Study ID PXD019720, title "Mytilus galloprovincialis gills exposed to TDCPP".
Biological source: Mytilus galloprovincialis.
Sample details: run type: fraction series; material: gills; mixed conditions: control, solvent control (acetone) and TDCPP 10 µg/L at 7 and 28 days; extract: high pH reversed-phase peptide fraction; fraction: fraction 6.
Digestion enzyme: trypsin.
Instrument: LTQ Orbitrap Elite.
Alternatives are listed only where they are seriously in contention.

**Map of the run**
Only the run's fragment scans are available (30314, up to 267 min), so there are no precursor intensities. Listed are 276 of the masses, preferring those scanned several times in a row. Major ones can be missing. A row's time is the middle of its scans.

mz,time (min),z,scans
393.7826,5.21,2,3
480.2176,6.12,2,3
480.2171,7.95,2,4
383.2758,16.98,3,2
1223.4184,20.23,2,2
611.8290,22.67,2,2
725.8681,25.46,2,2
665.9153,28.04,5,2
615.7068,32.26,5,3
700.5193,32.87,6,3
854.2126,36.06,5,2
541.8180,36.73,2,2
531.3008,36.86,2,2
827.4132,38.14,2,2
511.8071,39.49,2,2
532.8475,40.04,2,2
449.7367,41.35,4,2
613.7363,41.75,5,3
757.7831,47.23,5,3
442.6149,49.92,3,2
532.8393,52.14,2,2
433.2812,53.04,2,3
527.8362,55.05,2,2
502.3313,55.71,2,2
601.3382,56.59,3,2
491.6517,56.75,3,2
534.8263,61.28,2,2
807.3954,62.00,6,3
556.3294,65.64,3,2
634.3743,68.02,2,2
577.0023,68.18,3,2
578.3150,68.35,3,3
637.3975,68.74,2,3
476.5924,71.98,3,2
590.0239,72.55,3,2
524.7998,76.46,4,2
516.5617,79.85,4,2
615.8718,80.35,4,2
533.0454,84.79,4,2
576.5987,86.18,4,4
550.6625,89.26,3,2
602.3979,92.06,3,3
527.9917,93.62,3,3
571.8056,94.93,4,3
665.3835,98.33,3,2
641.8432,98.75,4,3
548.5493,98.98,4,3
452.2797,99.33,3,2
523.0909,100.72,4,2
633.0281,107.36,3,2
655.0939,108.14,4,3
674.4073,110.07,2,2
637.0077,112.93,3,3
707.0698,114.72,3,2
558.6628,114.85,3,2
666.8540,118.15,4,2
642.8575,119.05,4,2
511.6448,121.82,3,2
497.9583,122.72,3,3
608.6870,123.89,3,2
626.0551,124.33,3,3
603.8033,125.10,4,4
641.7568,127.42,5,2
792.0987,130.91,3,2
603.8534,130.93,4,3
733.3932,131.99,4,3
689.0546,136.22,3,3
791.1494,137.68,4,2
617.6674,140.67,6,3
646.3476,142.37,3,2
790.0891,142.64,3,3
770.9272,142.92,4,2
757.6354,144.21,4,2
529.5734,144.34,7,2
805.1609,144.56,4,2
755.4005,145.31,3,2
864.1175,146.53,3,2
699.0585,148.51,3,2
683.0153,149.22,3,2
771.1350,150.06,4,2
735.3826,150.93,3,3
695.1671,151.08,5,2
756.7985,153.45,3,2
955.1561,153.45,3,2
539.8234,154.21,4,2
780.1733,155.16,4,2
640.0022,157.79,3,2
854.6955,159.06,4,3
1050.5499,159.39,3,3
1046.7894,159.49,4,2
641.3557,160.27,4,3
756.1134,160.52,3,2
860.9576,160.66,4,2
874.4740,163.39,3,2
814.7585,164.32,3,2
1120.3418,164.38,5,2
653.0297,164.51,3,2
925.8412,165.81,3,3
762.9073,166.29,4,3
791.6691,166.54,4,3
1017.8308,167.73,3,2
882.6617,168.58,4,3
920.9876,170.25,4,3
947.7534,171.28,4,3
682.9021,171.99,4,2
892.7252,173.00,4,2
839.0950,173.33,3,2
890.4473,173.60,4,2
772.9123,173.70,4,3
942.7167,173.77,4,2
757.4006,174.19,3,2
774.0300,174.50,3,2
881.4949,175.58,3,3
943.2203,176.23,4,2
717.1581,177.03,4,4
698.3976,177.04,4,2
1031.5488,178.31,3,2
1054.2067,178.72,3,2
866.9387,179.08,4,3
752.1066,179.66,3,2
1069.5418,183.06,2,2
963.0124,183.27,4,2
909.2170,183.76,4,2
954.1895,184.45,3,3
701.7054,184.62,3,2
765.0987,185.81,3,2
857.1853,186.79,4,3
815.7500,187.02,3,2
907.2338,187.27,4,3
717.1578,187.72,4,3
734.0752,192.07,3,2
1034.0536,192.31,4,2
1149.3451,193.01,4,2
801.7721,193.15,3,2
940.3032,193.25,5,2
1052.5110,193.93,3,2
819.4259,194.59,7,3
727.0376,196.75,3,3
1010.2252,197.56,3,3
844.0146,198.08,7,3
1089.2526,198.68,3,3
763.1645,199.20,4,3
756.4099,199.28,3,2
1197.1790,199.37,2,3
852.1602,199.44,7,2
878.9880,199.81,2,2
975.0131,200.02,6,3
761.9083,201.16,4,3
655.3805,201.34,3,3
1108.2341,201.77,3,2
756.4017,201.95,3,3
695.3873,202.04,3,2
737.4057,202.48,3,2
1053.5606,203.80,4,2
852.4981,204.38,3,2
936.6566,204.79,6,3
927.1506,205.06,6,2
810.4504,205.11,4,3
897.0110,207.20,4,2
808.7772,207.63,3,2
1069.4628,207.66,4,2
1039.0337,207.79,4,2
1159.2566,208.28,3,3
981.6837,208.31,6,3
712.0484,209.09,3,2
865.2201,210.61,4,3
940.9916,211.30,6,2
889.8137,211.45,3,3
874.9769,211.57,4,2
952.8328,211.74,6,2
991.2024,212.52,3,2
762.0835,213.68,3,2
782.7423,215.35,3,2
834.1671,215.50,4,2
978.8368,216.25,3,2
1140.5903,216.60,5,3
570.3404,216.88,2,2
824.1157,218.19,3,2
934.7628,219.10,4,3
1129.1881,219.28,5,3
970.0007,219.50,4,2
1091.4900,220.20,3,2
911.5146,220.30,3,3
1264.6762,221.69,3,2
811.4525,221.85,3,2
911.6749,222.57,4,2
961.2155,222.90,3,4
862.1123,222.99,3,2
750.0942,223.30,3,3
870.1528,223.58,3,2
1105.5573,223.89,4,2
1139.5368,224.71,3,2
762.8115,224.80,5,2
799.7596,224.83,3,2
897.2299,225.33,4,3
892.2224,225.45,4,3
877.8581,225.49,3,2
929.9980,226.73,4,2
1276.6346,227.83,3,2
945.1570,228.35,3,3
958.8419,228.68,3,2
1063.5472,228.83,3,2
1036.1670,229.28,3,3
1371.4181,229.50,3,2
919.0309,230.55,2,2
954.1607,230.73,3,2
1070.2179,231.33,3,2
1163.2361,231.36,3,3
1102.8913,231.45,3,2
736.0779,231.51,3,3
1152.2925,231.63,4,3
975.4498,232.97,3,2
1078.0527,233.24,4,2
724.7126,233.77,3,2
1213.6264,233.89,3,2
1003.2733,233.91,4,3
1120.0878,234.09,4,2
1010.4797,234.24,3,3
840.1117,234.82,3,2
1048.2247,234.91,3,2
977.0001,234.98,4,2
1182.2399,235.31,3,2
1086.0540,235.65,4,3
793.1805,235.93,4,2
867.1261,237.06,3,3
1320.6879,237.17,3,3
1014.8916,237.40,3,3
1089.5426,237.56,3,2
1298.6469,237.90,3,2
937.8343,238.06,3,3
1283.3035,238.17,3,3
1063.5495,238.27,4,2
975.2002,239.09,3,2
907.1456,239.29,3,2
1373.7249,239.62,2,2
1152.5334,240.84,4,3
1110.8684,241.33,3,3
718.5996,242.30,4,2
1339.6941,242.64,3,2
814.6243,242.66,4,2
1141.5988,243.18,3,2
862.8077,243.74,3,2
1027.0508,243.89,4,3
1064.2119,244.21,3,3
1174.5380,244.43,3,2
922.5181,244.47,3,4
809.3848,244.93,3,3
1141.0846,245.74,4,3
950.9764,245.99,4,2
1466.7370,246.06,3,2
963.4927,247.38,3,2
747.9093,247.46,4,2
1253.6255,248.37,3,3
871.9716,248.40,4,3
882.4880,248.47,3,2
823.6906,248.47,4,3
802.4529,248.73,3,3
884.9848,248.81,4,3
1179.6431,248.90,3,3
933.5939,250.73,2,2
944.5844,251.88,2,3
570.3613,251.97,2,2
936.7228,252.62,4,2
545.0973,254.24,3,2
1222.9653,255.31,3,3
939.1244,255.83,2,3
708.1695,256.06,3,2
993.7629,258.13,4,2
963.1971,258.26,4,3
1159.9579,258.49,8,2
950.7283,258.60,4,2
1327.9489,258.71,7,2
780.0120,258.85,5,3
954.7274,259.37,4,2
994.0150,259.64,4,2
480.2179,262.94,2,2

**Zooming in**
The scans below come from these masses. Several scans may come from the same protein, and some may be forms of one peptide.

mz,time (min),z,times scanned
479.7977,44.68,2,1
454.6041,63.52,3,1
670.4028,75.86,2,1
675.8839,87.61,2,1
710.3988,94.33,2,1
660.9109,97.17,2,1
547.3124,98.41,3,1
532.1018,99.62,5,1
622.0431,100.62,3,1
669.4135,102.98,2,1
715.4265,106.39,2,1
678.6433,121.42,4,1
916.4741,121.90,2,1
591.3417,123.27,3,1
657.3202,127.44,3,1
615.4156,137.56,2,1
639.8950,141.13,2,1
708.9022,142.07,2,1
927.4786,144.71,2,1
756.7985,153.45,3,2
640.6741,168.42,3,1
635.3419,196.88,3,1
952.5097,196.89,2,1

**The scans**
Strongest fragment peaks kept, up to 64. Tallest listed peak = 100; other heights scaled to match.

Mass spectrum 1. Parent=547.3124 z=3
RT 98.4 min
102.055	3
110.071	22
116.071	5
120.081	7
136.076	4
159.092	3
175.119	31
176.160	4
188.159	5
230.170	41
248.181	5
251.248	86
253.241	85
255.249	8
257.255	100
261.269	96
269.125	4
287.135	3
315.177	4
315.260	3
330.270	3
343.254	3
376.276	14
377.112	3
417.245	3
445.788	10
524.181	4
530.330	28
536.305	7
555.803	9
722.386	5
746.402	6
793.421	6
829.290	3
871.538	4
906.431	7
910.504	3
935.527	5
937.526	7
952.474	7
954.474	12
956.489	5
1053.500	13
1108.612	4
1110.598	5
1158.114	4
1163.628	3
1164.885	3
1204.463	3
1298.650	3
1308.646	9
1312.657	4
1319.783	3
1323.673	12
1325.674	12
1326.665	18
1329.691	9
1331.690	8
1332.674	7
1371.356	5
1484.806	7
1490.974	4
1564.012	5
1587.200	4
Match: [TMT6plex]-K[TMT6plex]FC[Carbamidomethyl]TDIIER (probable)
Source protein: Golgi apparatus protein 1 (MGAL_10B091160, A0A8B6HJY5)
What each peak is: 175.119 -> y1; 417.245 -> y3; 530.330 -> y4; 746.402 -> y6; 906.431 -> y7; 1053.500 -> y8; 1110.598 -> b5; 555.803 -> b5++; 287.135 -> y2-NH3; 102.055 -> imm E; 120.081 -> imm F; 230.170 -> tag ion

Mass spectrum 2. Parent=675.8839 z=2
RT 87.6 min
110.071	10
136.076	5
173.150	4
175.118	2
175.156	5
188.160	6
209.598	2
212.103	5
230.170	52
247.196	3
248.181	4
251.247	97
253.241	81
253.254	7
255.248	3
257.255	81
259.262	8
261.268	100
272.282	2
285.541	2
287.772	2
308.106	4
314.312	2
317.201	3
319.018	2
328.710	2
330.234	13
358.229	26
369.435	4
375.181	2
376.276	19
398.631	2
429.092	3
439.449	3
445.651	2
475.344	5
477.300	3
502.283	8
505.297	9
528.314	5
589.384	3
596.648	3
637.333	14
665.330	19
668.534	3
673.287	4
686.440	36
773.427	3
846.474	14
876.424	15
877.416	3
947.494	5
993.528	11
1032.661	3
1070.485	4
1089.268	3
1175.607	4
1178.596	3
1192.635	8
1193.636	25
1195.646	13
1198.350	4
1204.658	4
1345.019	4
Match: [TMT6plex]-QFC[Carbamidomethyl]PNVK[TMT6plex] (confident)
Source protein: Golgi apparatus protein 1 (MGAL_10B091160, A0A8B6HJY5)
What each peak is: 376.276 -> y1; 475.344 -> y2; 589.384 -> y3; 686.440 -> y4; 846.474 -> y5; 358.229 -> b1; 505.297 -> b2; 665.330 -> b3; 876.424 -> b5; 330.234 -> a1; 477.300 -> a2; 637.333 -> a3; 230.170 -> tag ion

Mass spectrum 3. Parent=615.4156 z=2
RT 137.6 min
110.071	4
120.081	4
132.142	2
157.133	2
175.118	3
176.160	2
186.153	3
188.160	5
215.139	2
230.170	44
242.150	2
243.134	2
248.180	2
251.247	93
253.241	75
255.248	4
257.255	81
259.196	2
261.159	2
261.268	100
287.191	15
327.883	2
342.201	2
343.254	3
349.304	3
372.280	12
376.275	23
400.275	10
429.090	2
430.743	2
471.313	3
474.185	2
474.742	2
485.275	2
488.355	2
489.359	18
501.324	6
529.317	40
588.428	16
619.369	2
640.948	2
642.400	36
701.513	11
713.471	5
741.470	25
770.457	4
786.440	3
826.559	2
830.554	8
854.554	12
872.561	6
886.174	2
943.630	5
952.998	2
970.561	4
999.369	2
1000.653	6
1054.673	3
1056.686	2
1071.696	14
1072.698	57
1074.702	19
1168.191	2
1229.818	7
Match: [TMT6plex]-GIEIVLK[TMT6plex] (probable)
Source protein: Vacuolar protein sorting-associated protein 13A/C (MGAL_10B034658, A0A8B6GVV3)
What each peak is: 376.275 -> y1; 489.359 -> y2; 588.428 -> y3; 701.513 -> y4; 830.554 -> y5; 943.630 -> y6; 287.191 -> b1; 400.275 -> b2; 529.317 -> b3; 642.400 -> b4; 741.470 -> b5; 854.554 -> b6; 259.196 -> a1; 372.280 -> a2; 501.324 -> a3; 713.471 -> a5; 826.559 -> a6; 1229.818 -> parent; 342.201 -> int(EIV); 230.170 -> tag ion

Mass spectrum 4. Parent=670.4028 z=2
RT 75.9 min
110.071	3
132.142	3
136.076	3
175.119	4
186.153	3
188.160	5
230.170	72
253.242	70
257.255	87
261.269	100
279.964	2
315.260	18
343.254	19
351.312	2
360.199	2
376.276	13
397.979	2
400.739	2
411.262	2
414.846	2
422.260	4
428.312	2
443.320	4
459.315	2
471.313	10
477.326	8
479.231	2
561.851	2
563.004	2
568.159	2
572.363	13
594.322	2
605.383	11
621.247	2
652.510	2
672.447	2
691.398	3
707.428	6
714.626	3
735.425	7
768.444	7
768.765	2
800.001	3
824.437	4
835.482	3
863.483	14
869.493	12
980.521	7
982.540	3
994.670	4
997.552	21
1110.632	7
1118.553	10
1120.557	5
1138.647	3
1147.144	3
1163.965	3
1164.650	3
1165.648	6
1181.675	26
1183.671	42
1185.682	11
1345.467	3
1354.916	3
Match: [TMT6plex]-IQTYQTK[TMT6plex] (confident)
Source protein: Uncharacterized protein (MGAL_10B029100, A0A8B6DM52)
What each peak is: 376.276 -> y1; 477.326 -> y2; 605.383 -> y3; 768.444 -> y4; 869.493 -> y5; 997.552 -> y6; 343.254 -> b1; 471.313 -> b2; 572.363 -> b3; 735.425 -> b4; 863.483 -> b5; 459.315 -> y2-H2O; 980.521 -> y6-NH3; 315.260 -> a1; 443.320 -> a2; 707.428 -> a4; 136.076 -> imm Y; 230.170 -> tag ion

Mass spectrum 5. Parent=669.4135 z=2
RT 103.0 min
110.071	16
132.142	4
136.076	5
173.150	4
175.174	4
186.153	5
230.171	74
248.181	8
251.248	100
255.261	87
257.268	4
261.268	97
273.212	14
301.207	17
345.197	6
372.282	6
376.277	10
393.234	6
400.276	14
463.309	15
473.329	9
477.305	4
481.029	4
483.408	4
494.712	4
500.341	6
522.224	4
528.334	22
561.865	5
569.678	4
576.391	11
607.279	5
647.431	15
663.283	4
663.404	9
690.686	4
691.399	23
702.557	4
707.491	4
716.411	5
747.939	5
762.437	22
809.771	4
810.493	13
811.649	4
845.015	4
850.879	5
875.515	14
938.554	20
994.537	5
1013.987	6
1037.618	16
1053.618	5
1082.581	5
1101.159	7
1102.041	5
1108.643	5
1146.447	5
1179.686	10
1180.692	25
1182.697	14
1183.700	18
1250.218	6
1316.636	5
Match: [TMT6plex]-AVQYALSK[TMT6plex] (confident)
Source protein: NADP-dependent oxidoreductase domain-containing protein (MGAL_10B029131, A0A8B6DVK0)
What each peak is: 376.277 -> y1; 463.309 -> y2; 576.391 -> y3; 647.431 -> y4; 810.493 -> y5; 938.554 -> y6; 1037.618 -> y7; 301.207 -> b1; 400.276 -> b2; 528.334 -> b3; 691.399 -> b4; 762.437 -> b5; 875.515 -> b6; 273.212 -> a1; 372.282 -> a2; 500.341 -> a3; 663.404 -> a4; 136.076 -> imm Y; 230.171 -> tag ion

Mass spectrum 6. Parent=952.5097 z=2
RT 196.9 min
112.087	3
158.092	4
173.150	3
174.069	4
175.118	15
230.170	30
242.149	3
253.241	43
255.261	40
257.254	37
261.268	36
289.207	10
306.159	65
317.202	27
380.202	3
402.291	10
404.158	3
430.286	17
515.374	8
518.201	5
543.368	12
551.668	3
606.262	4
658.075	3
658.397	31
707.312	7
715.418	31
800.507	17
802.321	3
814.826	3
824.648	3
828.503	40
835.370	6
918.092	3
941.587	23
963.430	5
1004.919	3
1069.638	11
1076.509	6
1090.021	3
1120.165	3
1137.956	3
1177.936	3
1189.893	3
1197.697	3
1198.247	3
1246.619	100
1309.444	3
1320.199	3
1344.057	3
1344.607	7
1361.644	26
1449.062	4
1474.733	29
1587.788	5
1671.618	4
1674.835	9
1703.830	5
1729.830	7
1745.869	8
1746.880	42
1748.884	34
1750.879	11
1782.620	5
Match: [TMT6plex]-SLIDGILQQTANDMR (confident)
Source protein: Tektin (MGAL_10B025588, A0A8B6GPN2)
What each peak is: 175.118 -> y1; 306.159 -> y2; 606.262 -> y5; 707.312 -> y6; 835.370 -> y7; 963.430 -> y8; 1076.509 -> y9; 1246.619 -> y11; 1361.644 -> y12; 1474.733 -> y13; 317.202 -> b1; 430.286 -> b2; 543.368 -> b3; 658.397 -> b4; 715.418 -> b5; 828.503 -> b6; 941.587 -> b7; 1069.638 -> b8; 1197.697 -> b9; 158.092 -> y1-NH3; 404.158 -> y3-NH3; 518.201 -> y4-NH3; 1344.607 -> y12-NH3; 289.207 -> a1; 402.291 -> a2; 515.374 -> a3; 800.507 -> a6; 242.149 -> int(LQ); 112.087 -> imm R-NH3; 230.170 -> tag ion

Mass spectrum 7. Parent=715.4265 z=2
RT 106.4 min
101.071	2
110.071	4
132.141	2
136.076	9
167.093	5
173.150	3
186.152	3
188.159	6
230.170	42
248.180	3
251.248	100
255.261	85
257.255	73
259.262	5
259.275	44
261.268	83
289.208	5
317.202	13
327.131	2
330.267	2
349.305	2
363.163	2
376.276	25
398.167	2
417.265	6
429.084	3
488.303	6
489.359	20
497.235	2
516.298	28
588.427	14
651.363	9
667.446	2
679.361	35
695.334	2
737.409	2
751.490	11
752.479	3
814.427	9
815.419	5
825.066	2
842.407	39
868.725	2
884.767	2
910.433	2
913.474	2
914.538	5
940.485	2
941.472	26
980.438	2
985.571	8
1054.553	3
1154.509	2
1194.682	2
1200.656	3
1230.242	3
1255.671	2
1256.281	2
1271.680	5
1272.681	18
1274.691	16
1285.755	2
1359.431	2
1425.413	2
Match: [TMT6plex]-SQAYYVIK[TMT6plex] (confident)
Source protein: Coiled-coil domain-containing protein 39 (MGAL_10B087466, A0A8B6DXB5)
What each peak is: 376.276 -> y1; 489.359 -> y2; 588.427 -> y3; 751.490 -> y4; 317.202 -> b1; 516.298 -> b3; 679.361 -> b4; 289.208 -> a1; 417.265 -> a2; 488.303 -> a3; 651.363 -> a4; 363.163 -> int(QAY); 398.167 -> int(AYY); 497.235 -> int(AYYV); 101.071 -> imm Q; 136.076 -> imm Y; 230.170 -> tag ion

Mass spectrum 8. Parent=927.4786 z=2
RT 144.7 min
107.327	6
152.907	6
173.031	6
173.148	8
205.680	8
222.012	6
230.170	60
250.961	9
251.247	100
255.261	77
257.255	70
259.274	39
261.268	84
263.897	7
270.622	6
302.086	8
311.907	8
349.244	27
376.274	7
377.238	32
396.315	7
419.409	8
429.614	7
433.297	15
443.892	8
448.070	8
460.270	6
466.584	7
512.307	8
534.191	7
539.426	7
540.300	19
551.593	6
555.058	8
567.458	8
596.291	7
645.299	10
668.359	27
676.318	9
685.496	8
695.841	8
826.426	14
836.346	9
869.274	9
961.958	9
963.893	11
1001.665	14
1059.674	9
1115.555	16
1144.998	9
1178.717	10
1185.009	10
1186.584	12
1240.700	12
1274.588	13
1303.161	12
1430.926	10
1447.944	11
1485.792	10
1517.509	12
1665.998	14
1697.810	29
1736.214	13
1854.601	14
Match: [TMT6plex]-FYQASTSEMFGK[TMT6plex] (confident)
Source protein: GDP-mannose 4,6 dehydratase (MGAL_10B025326, A0A8B6F978)
What each peak is: 376.274 -> y1; 433.297 -> y2; 1115.555 -> y8; 1186.584 -> y9; 377.238 -> b1; 540.300 -> b2; 668.359 -> b3; 826.426 -> b5; 1274.588 -> b9; 349.244 -> a1; 512.307 -> a2; 230.170 -> tag ion

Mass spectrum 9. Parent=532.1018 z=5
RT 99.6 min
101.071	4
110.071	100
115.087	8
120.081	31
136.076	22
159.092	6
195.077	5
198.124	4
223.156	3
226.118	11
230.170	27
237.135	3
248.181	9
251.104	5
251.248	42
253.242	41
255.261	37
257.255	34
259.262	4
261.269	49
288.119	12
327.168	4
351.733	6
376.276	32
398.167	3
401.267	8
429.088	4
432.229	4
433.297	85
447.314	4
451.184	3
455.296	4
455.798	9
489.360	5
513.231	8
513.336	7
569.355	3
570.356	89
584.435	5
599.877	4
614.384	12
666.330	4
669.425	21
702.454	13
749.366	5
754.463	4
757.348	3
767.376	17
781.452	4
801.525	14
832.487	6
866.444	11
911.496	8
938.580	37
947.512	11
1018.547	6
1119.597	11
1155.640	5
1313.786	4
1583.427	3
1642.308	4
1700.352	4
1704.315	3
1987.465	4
Match: [TMT6plex]-K[TMT6plex]DVHIFNPQTADYVHGK[TMT6plex] (confident)
Source protein: Vacuolar protein sorting-associated protein 13A/C (MGAL_10B034658, A0A8B6GVV3)
What each peak is: 376.276 -> y1; 433.297 -> y2; 570.356 -> y3; 669.425 -> y4; 832.487 -> y5; 947.512 -> y6; 1018.547 -> y7; 1119.597 -> y8; 702.454 -> b2; 351.733 -> b2++; 801.525 -> b3; 401.267 -> b3++; 938.580 -> b4; 599.877 -> b6++; 198.124 -> int(PQ-CO); 226.118 -> int(PQ); 237.135 -> int(VH); 288.119 -> int(TAD); 327.168 -> int(PQT); 451.184 -> int(TADY); 513.231 -> int(PQTAD); 101.071 -> imm Q; 110.071 -> imm H; 120.081 -> imm F; 136.076 -> imm Y; 230.170 -> tag ion

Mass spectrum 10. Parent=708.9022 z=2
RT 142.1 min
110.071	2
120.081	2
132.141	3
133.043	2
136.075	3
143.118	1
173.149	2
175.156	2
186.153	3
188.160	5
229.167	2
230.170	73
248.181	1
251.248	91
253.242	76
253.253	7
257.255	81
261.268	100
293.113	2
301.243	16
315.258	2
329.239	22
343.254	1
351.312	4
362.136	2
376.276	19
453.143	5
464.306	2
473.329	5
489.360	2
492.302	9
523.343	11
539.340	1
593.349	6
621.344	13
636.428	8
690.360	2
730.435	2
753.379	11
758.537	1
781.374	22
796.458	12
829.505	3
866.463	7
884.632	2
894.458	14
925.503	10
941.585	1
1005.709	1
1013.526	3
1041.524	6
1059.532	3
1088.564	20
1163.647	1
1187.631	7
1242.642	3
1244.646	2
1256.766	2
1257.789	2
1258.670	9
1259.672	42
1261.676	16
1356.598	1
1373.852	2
Match: [TMT6plex]-VYEC[Carbamidomethyl]LFK[TMT6plex] (confident)
Source protein: Golgi apparatus protein 1 (MGAL_10B091160, A0A8B6HJY5)
What each peak is: 376.276 -> y1; 523.343 -> y2; 636.428 -> y3; 796.458 -> y4; 925.503 -> y5; 1088.564 -> y6; 329.239 -> b1; 492.302 -> b2; 621.344 -> b3; 781.374 -> b4; 894.458 -> b5; 1041.524 -> b6; 301.243 -> a1; 464.306 -> a2; 593.349 -> a3; 753.379 -> a4; 866.463 -> a5; 1013.526 -> a6; 453.143 -> int(YEC[Carbamidomethyl]); 120.081 -> imm F; 133.043 -> imm C(cam); 136.075 -> imm Y; 230.170 -> tag ion

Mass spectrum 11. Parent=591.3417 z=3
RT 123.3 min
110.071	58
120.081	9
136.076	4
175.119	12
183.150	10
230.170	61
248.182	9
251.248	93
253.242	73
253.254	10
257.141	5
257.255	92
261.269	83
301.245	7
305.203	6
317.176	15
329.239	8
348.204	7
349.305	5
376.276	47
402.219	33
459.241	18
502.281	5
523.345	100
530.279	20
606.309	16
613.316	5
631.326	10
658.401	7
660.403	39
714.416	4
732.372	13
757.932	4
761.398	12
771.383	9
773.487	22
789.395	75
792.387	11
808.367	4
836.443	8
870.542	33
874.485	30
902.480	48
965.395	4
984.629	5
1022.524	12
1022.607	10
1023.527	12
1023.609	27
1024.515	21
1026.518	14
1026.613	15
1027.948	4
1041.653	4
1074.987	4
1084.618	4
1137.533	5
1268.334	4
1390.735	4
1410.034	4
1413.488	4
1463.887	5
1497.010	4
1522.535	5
Match: [TMT6plex]-GN[Deamidated]GATTGLPLHFK[TMT6plex] (confident)
Source protein: Peptidyl-prolyl cis-trans isomerase (MGAL_10B077720, A0A8B6ER39)
What each peak is: 376.276 -> y1; 523.345 -> y2; 660.403 -> y3; 773.487 -> y4; 870.542 -> y5; 402.219 -> b2; 459.241 -> b3; 530.279 -> b4; 631.326 -> b5; 732.372 -> b6; 789.395 -> b7; 902.480 -> b8; 613.316 -> b5-H2O; 771.383 -> b7-H2O; 502.281 -> a4; 761.398 -> a7; 874.485 -> a8; 348.204 -> int(PLH); 110.071 -> imm H; 120.081 -> imm F; 230.170 -> tag ion

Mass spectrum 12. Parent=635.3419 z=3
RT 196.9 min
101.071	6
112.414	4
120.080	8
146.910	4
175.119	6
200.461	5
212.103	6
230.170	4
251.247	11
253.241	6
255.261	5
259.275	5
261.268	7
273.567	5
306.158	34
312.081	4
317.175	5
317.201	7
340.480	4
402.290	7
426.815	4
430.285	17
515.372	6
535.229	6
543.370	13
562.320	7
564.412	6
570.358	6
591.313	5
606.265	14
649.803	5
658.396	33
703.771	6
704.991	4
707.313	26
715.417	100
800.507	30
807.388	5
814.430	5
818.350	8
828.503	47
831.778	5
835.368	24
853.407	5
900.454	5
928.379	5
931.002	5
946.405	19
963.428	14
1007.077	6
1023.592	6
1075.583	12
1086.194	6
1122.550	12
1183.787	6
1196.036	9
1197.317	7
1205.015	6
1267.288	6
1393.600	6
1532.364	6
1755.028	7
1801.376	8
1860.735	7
Same neutral mass as scan 6, in a different charge state and at about the same time. The peaks in common include scan 6's b5, b6, y1, y2, y5, y6, y7 and y8.
Match: [TMT6plex]-SLIDGILQQTANDMR (confident)
Source protein: Tektin (MGAL_10B025588, A0A8B6GPN2)
What each peak is: 175.119 -> y1; 306.158 -> y2; 535.229 -> y4; 606.265 -> y5; 707.313 -> y6; 835.368 -> y7; 963.428 -> y8; 317.201 -> b1; 430.285 -> b2; 543.370 -> b3; 658.396 -> b4; 715.417 -> b5; 828.503 -> b6; 818.350 -> y7-NH3; 946.405 -> y8-NH3; 402.290 -> a2; 515.372 -> a3; 800.507 -> a6; 101.071 -> imm Q; 230.170 -> tag ion

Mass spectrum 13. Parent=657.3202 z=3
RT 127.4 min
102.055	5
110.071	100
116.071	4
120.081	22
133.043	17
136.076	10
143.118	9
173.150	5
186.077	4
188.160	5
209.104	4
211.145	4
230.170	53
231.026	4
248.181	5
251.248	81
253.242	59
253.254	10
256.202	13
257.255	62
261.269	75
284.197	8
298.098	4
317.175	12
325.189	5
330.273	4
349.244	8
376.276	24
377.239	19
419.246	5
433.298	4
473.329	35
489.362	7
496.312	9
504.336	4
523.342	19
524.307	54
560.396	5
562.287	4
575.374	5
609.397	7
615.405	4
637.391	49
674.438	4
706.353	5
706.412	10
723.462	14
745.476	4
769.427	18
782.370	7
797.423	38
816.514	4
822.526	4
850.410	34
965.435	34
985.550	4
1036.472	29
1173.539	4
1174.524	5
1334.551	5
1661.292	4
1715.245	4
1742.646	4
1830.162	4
Match: [TMT6plex]-FFIC[Carbamidomethyl]HADGSGTELMR (confident)
Source protein: Sperm-associated antigen 17 (MGAL_10B059837, A0A8B6EU46)
What each peak is: 419.246 -> y3; 706.353 -> y6; 850.410 -> y8; 965.435 -> y9; 1036.472 -> y10; 1173.539 -> y11; 377.239 -> b1; 524.307 -> b2; 637.391 -> b3; 797.423 -> b4; 349.244 -> a1; 496.312 -> a2; 609.397 -> a3; 769.427 -> a4; 102.055 -> imm E; 110.071 -> imm H; 120.081 -> imm F; 133.043 -> imm C(cam); 230.170 -> tag ion

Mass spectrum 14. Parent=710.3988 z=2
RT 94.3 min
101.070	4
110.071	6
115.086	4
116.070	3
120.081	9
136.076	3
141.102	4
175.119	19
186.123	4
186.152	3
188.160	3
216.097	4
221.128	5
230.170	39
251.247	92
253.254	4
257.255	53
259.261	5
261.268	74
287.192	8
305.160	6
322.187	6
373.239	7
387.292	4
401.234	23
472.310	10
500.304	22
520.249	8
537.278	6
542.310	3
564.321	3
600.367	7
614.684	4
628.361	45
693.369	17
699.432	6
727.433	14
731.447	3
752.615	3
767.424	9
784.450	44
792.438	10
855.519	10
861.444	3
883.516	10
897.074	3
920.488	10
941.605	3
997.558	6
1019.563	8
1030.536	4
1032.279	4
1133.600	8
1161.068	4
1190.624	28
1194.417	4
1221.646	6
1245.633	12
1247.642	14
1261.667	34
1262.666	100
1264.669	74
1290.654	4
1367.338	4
Match: [TMT6plex]-GNVQVGVNTFR (confident)
Source protein: Uncharacterized protein (MGAL_10B066069, A0A8B6GT18)
What each peak is: 175.119 -> y1; 322.187 -> y2; 537.278 -> y4; 693.369 -> y6; 792.438 -> y7; 920.488 -> y8; 1019.563 -> y9; 1133.600 -> y10; 287.192 -> b1; 401.234 -> b2; 500.304 -> b3; 628.361 -> b4; 727.433 -> b5; 784.450 -> b6; 883.516 -> b7; 997.558 -> b8; 305.160 -> y2-NH3; 520.249 -> y4-NH3; 767.424 -> b6-NH3; 373.239 -> a2; 472.310 -> a3; 600.367 -> a4; 699.432 -> a5; 855.519 -> a7; 101.070 -> imm Q; 120.081 -> imm F; 230.170 -> tag ion

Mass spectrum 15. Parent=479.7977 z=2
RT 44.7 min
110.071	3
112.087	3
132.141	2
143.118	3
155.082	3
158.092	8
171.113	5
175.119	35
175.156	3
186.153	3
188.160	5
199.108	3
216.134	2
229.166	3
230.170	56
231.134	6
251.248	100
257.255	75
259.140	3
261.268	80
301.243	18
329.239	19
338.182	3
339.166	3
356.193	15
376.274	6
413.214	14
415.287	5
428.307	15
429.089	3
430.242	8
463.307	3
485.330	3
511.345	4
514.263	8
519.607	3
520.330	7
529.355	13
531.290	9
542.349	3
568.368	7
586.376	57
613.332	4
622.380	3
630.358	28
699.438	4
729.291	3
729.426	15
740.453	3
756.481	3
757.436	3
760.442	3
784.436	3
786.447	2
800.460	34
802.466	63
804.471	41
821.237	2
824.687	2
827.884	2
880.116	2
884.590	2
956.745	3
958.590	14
Match: [TMT6plex]-VVTGPTR (confident)
Source protein: Tektin (MGAL_10B025588, A0A8B6GPN2)
What each peak is: 175.119 -> y1; 430.242 -> y4; 531.290 -> y5; 630.358 -> y6; 329.239 -> b1; 428.307 -> b2; 529.355 -> b3; 586.376 -> b4; 158.092 -> y1-NH3; 259.140 -> y2-NH3; 356.193 -> y3-NH3; 413.214 -> y4-NH3; 514.263 -> y5-NH3; 613.332 -> y6-NH3; 511.345 -> b3-H2O; 568.368 -> b4-H2O; 301.243 -> a1; 958.590 -> parent; 112.087 -> imm R-NH3; 230.170 -> tag ion

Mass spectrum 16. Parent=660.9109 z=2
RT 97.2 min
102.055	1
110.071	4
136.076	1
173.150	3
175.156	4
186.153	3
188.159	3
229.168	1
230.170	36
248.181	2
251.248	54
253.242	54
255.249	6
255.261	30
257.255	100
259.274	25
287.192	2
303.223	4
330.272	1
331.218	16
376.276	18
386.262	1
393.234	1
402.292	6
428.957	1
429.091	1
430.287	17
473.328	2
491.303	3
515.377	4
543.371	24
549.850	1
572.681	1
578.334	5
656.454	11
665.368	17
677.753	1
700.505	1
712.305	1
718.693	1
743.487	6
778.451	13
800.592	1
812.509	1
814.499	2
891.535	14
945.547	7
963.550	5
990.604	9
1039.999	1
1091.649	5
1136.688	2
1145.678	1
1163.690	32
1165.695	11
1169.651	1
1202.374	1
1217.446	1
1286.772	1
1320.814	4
Match: [TMT6plex]-TLVISSDK[TMT6plex] (possible); alternatively [TMT6plex]-TLIVSSDK[TMT6plex] (unlikely)
These differ by one swap of neighbours.
What each peak is for the first candidate: 376.276 -> y1; 491.303 -> y2; 578.334 -> y3; 665.368 -> y4; 778.451 -> y5; 990.604 -> y7; 331.218 -> b1; 543.371 -> b3; 656.454 -> b4; 743.487 -> b5; 945.547 -> b7; 812.509 -> b6-H2O; 303.223 -> a1; 515.377 -> a3; 1320.814 -> parent; 230.170 -> tag ion

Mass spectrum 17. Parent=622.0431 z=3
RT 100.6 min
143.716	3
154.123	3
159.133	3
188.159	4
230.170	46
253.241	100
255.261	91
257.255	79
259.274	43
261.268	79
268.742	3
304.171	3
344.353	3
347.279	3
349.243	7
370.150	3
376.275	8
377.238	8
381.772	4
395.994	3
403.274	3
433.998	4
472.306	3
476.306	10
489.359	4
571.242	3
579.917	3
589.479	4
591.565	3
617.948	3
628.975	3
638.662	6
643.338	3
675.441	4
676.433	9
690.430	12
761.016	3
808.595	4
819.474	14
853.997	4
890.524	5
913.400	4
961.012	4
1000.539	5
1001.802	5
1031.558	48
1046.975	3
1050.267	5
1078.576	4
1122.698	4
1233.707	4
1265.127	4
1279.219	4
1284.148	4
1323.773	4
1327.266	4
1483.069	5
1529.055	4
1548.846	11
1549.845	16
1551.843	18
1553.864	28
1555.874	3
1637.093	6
Match: [TMT6plex]-FVK[TMT6plex]PDESNIK[TMT6plex] (probable)
Source protein: Uncharacterized protein (MGAL_10B029100, A0A8B6DM52)
What each peak is: 376.275 -> y1; 489.359 -> y2; 690.430 -> y4; 819.474 -> y5; 1031.558 -> y7; 377.238 -> b1; 476.306 -> b2; 349.243 -> a1; 230.170 -> tag ion

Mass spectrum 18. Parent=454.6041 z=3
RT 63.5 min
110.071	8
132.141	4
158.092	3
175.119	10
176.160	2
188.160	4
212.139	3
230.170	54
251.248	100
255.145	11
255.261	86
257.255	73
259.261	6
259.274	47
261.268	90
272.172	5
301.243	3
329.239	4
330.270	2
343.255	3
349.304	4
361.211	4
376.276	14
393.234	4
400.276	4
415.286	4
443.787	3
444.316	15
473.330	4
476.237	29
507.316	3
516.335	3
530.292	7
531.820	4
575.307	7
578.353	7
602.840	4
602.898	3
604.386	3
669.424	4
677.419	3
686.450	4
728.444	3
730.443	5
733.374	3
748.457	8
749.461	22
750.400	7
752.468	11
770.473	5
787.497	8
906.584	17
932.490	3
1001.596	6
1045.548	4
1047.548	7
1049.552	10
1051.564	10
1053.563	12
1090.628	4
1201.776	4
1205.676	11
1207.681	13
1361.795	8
Match: [TMT6plex]-MDVTGK[TMT6plex]PR (probable)
Source protein: Sperm-associated antigen 17 (MGAL_10B059837, A0A8B6EU46)
What each peak is: 175.119 -> y1; 272.172 -> y2; 686.450 -> y4; 787.497 -> y5; 443.787 -> y6++; 1001.596 -> y7; 361.211 -> b1; 476.237 -> b2; 575.307 -> b3; 733.374 -> b5; 1090.628 -> b6; 158.092 -> y1-NH3; 255.145 -> y2-NH3; 669.424 -> y4-NH3; 770.473 -> y5-NH3; 1361.795 -> parent; 230.170 -> tag ion

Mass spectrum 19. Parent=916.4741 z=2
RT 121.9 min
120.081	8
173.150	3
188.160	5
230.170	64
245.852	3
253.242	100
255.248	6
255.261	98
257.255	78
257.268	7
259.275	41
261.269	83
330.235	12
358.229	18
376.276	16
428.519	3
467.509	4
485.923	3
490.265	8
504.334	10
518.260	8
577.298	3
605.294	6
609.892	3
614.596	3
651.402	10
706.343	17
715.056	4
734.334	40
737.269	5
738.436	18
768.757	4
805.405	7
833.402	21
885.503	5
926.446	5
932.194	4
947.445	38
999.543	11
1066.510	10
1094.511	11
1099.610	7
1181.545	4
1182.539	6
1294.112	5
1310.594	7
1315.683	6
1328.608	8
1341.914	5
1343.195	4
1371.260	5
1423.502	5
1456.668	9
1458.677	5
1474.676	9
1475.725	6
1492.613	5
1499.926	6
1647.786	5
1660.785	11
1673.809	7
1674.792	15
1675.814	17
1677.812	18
Match: [TMT6plex]-QC[Carbamidomethyl]SEVNFSFQK[TMT6plex] (confident)
Source protein: Tektin (MGAL_10B025588, A0A8B6GPN2)
What each peak is: 376.276 -> y1; 504.334 -> y2; 651.402 -> y3; 738.436 -> y4; 885.503 -> y5; 999.543 -> y6; 358.229 -> b1; 518.260 -> b2; 605.294 -> b3; 734.334 -> b4; 833.402 -> b5; 947.445 -> b6; 1094.511 -> b7; 1181.545 -> b8; 1328.608 -> b9; 1456.668 -> b10; 1310.594 -> b9-H2O; 330.235 -> a1; 490.265 -> a2; 577.298 -> a3; 706.343 -> a4; 805.405 -> a5; 120.081 -> imm F; 230.170 -> tag ion; 1182.539 -> b8 M+1

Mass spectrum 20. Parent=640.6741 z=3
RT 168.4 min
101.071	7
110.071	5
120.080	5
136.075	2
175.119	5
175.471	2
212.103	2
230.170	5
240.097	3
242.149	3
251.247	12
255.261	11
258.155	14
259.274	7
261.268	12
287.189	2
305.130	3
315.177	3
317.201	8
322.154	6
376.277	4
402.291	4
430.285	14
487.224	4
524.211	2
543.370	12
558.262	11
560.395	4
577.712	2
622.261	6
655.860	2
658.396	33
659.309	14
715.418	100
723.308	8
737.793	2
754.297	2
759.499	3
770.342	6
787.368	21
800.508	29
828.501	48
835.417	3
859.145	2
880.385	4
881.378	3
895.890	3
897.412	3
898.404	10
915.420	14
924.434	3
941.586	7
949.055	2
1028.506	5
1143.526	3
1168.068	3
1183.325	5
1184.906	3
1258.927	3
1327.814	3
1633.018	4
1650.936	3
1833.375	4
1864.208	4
Against scan 6, the neutral mass is about 16.00 Da heavier. The peaks in common include that scan's b1, b2, b3, b4, b5, b6, b7 and y1. Shifted by that mass: scan 6's y2 to 322.154, y5 to 622.261, y6 to 723.308.
Match: [TMT6plex]-SLIDGILQQTANDM[Oxidation]R (confident)
Source protein: Tektin (MGAL_10B025588, A0A8B6GPN2)
What each peak is: 175.119 -> y1; 322.154 -> y2; 622.261 -> y5; 723.308 -> y6; 317.201 -> b1; 430.285 -> b2; 543.370 -> b3; 658.396 -> b4; 715.418 -> b5; 828.501 -> b6; 941.586 -> b7; 258.155 -> y2-CH4SO; 305.130 -> y2-NH3; 487.224 -> y4-CH4SO; 558.262 -> y5-CH4SO; 659.309 -> y6-CH4SO; 787.368 -> y7-CH4SO; 915.420 -> y8-CH4SO; 1028.506 -> y9-CH4SO; 402.291 -> a2; 800.508 -> a6; 242.149 -> int(LQ); 101.071 -> imm Q; 230.170 -> tag ion

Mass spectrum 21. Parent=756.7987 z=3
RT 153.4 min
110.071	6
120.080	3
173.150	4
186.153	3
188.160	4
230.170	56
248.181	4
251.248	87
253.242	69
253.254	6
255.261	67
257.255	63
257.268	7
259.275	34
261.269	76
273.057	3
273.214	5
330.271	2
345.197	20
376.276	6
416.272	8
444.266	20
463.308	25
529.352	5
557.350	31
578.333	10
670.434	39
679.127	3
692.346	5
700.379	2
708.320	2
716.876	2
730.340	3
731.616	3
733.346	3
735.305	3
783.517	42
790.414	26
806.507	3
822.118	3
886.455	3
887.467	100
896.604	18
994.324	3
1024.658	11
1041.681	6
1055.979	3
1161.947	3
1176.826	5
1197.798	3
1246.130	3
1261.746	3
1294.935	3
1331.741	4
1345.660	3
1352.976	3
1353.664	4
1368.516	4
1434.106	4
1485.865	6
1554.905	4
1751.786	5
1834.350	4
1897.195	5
Match: [TMT6plex]-DVILLLQK[TMT6plex]PPDDSK[TMT6plex] (confident)
Source protein: Sperm-associated antigen 17 (MGAL_10B059837, A0A8B6EU46)
What each peak is: 376.276 -> y1; 463.308 -> y2; 578.333 -> y3; 790.414 -> y5; 887.467 -> y6; 1485.865 -> y9; 345.197 -> b1; 444.266 -> b2; 557.350 -> b3; 670.434 -> b4; 783.517 -> b5; 896.604 -> b6; 1024.658 -> b7; 416.272 -> a2; 529.352 -> a3; 230.170 -> tag ion

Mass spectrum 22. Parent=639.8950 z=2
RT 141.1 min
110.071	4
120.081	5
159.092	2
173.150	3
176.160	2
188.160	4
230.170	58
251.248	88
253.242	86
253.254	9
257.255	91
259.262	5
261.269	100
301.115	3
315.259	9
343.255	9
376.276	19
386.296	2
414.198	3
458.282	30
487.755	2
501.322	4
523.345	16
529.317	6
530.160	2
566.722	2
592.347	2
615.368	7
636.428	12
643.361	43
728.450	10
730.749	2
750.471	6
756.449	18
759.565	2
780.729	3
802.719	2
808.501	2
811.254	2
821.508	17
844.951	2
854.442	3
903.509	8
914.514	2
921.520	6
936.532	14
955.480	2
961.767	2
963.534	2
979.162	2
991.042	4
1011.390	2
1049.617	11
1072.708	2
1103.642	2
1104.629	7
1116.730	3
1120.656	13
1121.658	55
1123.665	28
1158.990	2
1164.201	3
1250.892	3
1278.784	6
Match: [TMT6plex]-LDANLFK[TMT6plex] (confident)
Source protein: Golgi apparatus protein 1 (MGAL_10B091160, A0A8B6HJY5)
What each peak is: 376.276 -> y1; 523.345 -> y2; 636.428 -> y3; 750.471 -> y4; 821.508 -> y5; 936.532 -> y6; 343.255 -> b1; 458.282 -> b2; 529.317 -> b3; 643.361 -> b4; 756.449 -> b5; 903.509 -> b6; 315.259 -> a1; 501.322 -> a3; 615.368 -> a4; 728.450 -> a5; 1278.784 -> parent; 301.115 -> int(DAN); 414.198 -> int(DANL); 120.081 -> imm F; 230.170 -> tag ion

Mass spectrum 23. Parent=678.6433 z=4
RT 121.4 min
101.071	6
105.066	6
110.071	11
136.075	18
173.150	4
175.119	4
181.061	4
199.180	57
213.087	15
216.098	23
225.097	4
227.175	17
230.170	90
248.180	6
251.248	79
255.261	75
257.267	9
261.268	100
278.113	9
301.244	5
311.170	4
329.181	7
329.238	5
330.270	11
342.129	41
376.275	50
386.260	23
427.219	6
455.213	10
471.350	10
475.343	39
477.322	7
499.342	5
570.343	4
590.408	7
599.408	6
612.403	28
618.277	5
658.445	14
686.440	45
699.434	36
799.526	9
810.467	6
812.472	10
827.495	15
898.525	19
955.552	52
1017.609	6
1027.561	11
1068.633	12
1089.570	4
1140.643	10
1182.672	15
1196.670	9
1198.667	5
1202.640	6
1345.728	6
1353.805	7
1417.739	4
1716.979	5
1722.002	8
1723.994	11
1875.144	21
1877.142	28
Match: IISQIK[TMT6plex]PDEIYNLGAQSHVK[TMT6plex] (confident)
Source protein: GDP-mannose 4,6 dehydratase (MGAL_10B025326, A0A8B6F978)
What each peak is: 376.275 -> y1; 475.343 -> y2; 612.403 -> y3; 699.434 -> y4; 827.495 -> y5; 898.525 -> y6; 955.552 -> y7; 1068.633 -> y8; 1182.672 -> y9; 1345.728 -> y10; 227.175 -> b2; 810.467 -> y5-NH3; 199.180 -> a2; 311.170 -> int(ISQ-H2O); 329.181 -> int(ISQ); 342.129 -> int(PDE); 455.213 -> int(PDEI); 570.343 -> int(K[TMT6plex]PD); 599.408 -> int(QIK[TMT6plex]); 618.277 -> int(PDEIY); 686.440 -> int(SQIK[TMT6plex]); 101.071 -> imm Q; 110.071 -> imm H; 136.075 -> imm Y; 230.170 -> tag ion

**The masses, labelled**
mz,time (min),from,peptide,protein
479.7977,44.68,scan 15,[TMT6plex]-VVTGPTR,Tektin (A0A8B6GPN2)
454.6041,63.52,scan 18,[TMT6plex]-MDVTGK[TMT6plex]PR,Sperm-associated antigen 17 (A0A8B6EU46)
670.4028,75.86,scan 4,[TMT6plex]-IQTYQTK[TMT6plex],Uncharacterized protein (A0A8B6DM52)
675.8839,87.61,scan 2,[TMT6plex]-QFC[Carbamidomethyl]PNVK[TMT6plex],Golgi apparatus protein 1 (A0A8B6HJY5)
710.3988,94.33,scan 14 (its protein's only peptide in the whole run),[TMT6plex]-GNVQVGVNTFR,Uncharacterized protein (A0A8B6GT18) (rests on one peptide)
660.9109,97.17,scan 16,[TMT6plex]-TLVISSDK[TMT6plex] (uncertain),-
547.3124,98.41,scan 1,[TMT6plex]-K[TMT6plex]FC[Carbamidomethyl]TDIIER,Golgi apparatus protein 1 (A0A8B6HJY5)
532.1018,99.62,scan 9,[TMT6plex]-K[TMT6plex]DVHIFNPQTADYVHGK[TMT6plex],Vacuolar protein sorting-associated protein 13A/C (A0A8B6GVV3)
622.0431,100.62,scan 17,[TMT6plex]-FVK[TMT6plex]PDESNIK[TMT6plex],Uncharacterized protein (A0A8B6DM52)
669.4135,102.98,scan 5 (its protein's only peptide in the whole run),[TMT6plex]-AVQYALSK[TMT6plex],NADP-dependent oxidoreductase domain-containing protein (A0A8B6DVK0) (rests on one peptide)
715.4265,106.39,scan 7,[TMT6plex]-SQAYYVIK[TMT6plex],Coiled-coil domain-containing protein 39 (A0A8B6DXB5)
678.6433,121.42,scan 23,IISQIK[TMT6plex]PDEIYNLGAQSHVK[TMT6plex],"GDP-mannose 4,6 dehydratase (A0A8B6F978)"
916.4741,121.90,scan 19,[TMT6plex]-QC[Carbamidomethyl]SEVNFSFQK[TMT6plex],Tektin (A0A8B6GPN2)
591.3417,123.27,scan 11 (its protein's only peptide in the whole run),[TMT6plex]-GN[Deamidated]GATTGLPLHFK[TMT6plex],Peptidyl-prolyl cis-trans isomerase (A0A8B6ER39) (rests on one peptide)
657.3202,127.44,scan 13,[TMT6plex]-FFIC[Carbamidomethyl]HADGSGTELMR,Sperm-associated antigen 17 (A0A8B6EU46)
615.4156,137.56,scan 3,[TMT6plex]-GIEIVLK[TMT6plex],Vacuolar protein sorting-associated protein 13A/C (A0A8B6GVV3)
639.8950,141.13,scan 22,[TMT6plex]-LDANLFK[TMT6plex],Golgi apparatus protein 1 (A0A8B6HJY5)
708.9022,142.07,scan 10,[TMT6plex]-VYEC[Carbamidomethyl]LFK[TMT6plex],Golgi apparatus protein 1 (A0A8B6HJY5)
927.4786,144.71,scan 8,[TMT6plex]-FYQASTSEMFGK[TMT6plex],"GDP-mannose 4,6 dehydratase (A0A8B6F978)"
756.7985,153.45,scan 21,[TMT6plex]-DVILLLQK[TMT6plex]PPDDSK[TMT6plex],Sperm-associated antigen 17 (A0A8B6EU46)
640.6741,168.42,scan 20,[TMT6plex]-SLIDGILQQTANDM[Oxidation]R,Tektin (A0A8B6GPN2)
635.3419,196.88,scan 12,[TMT6plex]-SLIDGILQQTANDMR,Tektin (A0A8B6GPN2)
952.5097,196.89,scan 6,[TMT6plex]-SLIDGILQQTANDMR,Tektin (A0A8B6GPN2)

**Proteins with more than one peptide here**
- Scans 1, 2, 10 and 22: 4 peptides of Golgi apparatus protein 1 (MGAL_10B091160, A0A8B6HJY5). These scans cover residues 326-332, 561-567, 772-778 and 951-959 of its 1202 residues.
- Scans 3 and 9: 2 peptides of Vacuolar protein sorting-associated protein 13A/C (MGAL_10B034658, A0A8B6GVV3). These scans cover residues 276-282 and 298-314 of its 323 residues.
- Scans 4 and 17: 2 peptides of Uncharacterized protein (MGAL_10B029100, A0A8B6DM52). These scans cover residues 252-261 and 472-478 of its 1165 residues.
- Scans 6, 12, 15, 19 and 20: 3 peptides of Tektin (MGAL_10B025588, A0A8B6GPN2). These scans cover residues 4-10, 240-254 and 256-266 of its 402 residues.
- Scans 8 and 23: 2 peptides of GDP-mannose 4,6 dehydratase (MGAL_10B025326, A0A8B6F978). These scans cover residues 82-101 and 136-147 of its 298 residues.
- Scans 13, 18 and 21: 3 peptides of Sperm-associated antigen 17 (MGAL_10B059837, A0A8B6EU46). These scans cover residues 285-298, 1647-1661 and 2098-2105 of its 2310 residues.